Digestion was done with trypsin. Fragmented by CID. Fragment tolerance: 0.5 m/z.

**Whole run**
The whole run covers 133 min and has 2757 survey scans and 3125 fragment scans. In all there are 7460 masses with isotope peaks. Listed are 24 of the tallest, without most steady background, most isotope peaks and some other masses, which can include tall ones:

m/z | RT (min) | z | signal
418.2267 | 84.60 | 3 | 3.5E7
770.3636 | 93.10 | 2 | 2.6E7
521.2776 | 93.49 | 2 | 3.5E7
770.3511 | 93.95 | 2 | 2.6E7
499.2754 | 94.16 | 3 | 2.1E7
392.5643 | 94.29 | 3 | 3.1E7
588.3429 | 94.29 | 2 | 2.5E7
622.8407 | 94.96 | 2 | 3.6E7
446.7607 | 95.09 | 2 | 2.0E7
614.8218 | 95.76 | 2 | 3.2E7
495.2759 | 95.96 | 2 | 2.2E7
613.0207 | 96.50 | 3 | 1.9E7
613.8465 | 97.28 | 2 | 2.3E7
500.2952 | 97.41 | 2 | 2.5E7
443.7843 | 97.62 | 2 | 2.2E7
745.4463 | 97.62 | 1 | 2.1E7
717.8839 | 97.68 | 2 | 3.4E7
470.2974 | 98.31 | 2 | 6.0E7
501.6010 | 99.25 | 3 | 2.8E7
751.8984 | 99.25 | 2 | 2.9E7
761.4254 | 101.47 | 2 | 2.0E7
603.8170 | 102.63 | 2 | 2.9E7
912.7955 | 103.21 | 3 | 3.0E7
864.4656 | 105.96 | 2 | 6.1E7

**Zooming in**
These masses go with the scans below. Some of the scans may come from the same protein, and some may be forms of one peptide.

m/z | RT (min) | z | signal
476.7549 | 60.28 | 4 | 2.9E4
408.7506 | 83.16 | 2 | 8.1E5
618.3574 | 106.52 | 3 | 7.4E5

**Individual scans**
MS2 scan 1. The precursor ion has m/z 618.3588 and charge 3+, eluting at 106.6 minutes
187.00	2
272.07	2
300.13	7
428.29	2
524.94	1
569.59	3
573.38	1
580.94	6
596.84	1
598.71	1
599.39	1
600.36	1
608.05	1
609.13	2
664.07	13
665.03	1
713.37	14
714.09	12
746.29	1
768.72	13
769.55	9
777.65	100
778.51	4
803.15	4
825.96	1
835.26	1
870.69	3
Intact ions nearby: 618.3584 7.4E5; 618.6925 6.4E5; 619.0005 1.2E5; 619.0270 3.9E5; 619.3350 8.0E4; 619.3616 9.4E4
Peak annotations: 664.07 (y13++), 713.37 (y14++ +V), 428.29 (b5+), 768.72 (b16++), 300.13 (y3-NH3+)
Sequences that fit:
#1 VSGLAVVAIDVNGIMPAVK 45%
#2 anything else 55%

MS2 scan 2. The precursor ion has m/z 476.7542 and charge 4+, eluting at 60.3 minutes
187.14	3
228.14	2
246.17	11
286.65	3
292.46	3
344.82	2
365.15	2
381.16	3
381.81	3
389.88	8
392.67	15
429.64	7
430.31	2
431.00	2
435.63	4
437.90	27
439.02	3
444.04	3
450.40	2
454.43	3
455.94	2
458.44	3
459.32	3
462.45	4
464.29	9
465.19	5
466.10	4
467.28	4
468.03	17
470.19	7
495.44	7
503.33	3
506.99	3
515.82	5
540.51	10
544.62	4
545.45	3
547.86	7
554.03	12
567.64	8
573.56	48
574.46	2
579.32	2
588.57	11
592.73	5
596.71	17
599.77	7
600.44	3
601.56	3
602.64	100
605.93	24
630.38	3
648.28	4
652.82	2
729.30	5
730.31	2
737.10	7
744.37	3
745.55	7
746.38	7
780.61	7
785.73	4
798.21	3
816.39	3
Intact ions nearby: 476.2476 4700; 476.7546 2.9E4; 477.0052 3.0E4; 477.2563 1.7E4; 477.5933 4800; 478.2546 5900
Peak annotations: none
Sequences that fit: no confident match

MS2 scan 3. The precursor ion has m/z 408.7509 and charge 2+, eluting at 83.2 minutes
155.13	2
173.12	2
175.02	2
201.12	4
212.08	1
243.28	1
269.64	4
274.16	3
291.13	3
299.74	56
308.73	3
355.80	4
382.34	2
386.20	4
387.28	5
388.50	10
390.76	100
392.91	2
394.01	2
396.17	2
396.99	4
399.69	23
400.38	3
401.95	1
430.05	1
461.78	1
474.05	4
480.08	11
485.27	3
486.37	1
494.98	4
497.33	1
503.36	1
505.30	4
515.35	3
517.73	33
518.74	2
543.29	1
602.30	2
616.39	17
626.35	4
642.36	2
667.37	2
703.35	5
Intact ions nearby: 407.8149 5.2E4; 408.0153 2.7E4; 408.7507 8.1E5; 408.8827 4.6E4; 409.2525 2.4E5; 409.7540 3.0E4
Peak annotations: 274.16 (y2+ +VR), 616.39 (y6+), 308.73 (y6++), 201.12 (b2+ +SI), 387.28 (b4+ +VS), 299.74 (y6-H2O++), 515.35 (a6+), 399.69 (p-H2O++)
Sequences that fit:
#1 SIVSGVVR 60%
#2 LSTQVIR 10%
#3 anything else 30%
More than one peptide fits the precursor and some of the fragments.

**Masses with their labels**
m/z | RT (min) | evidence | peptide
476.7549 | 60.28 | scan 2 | no label
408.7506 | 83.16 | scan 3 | SIVSGVVR (uncertain)
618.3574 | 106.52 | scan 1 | VSGLAVVAIDVNGIMPAVK (only a guess)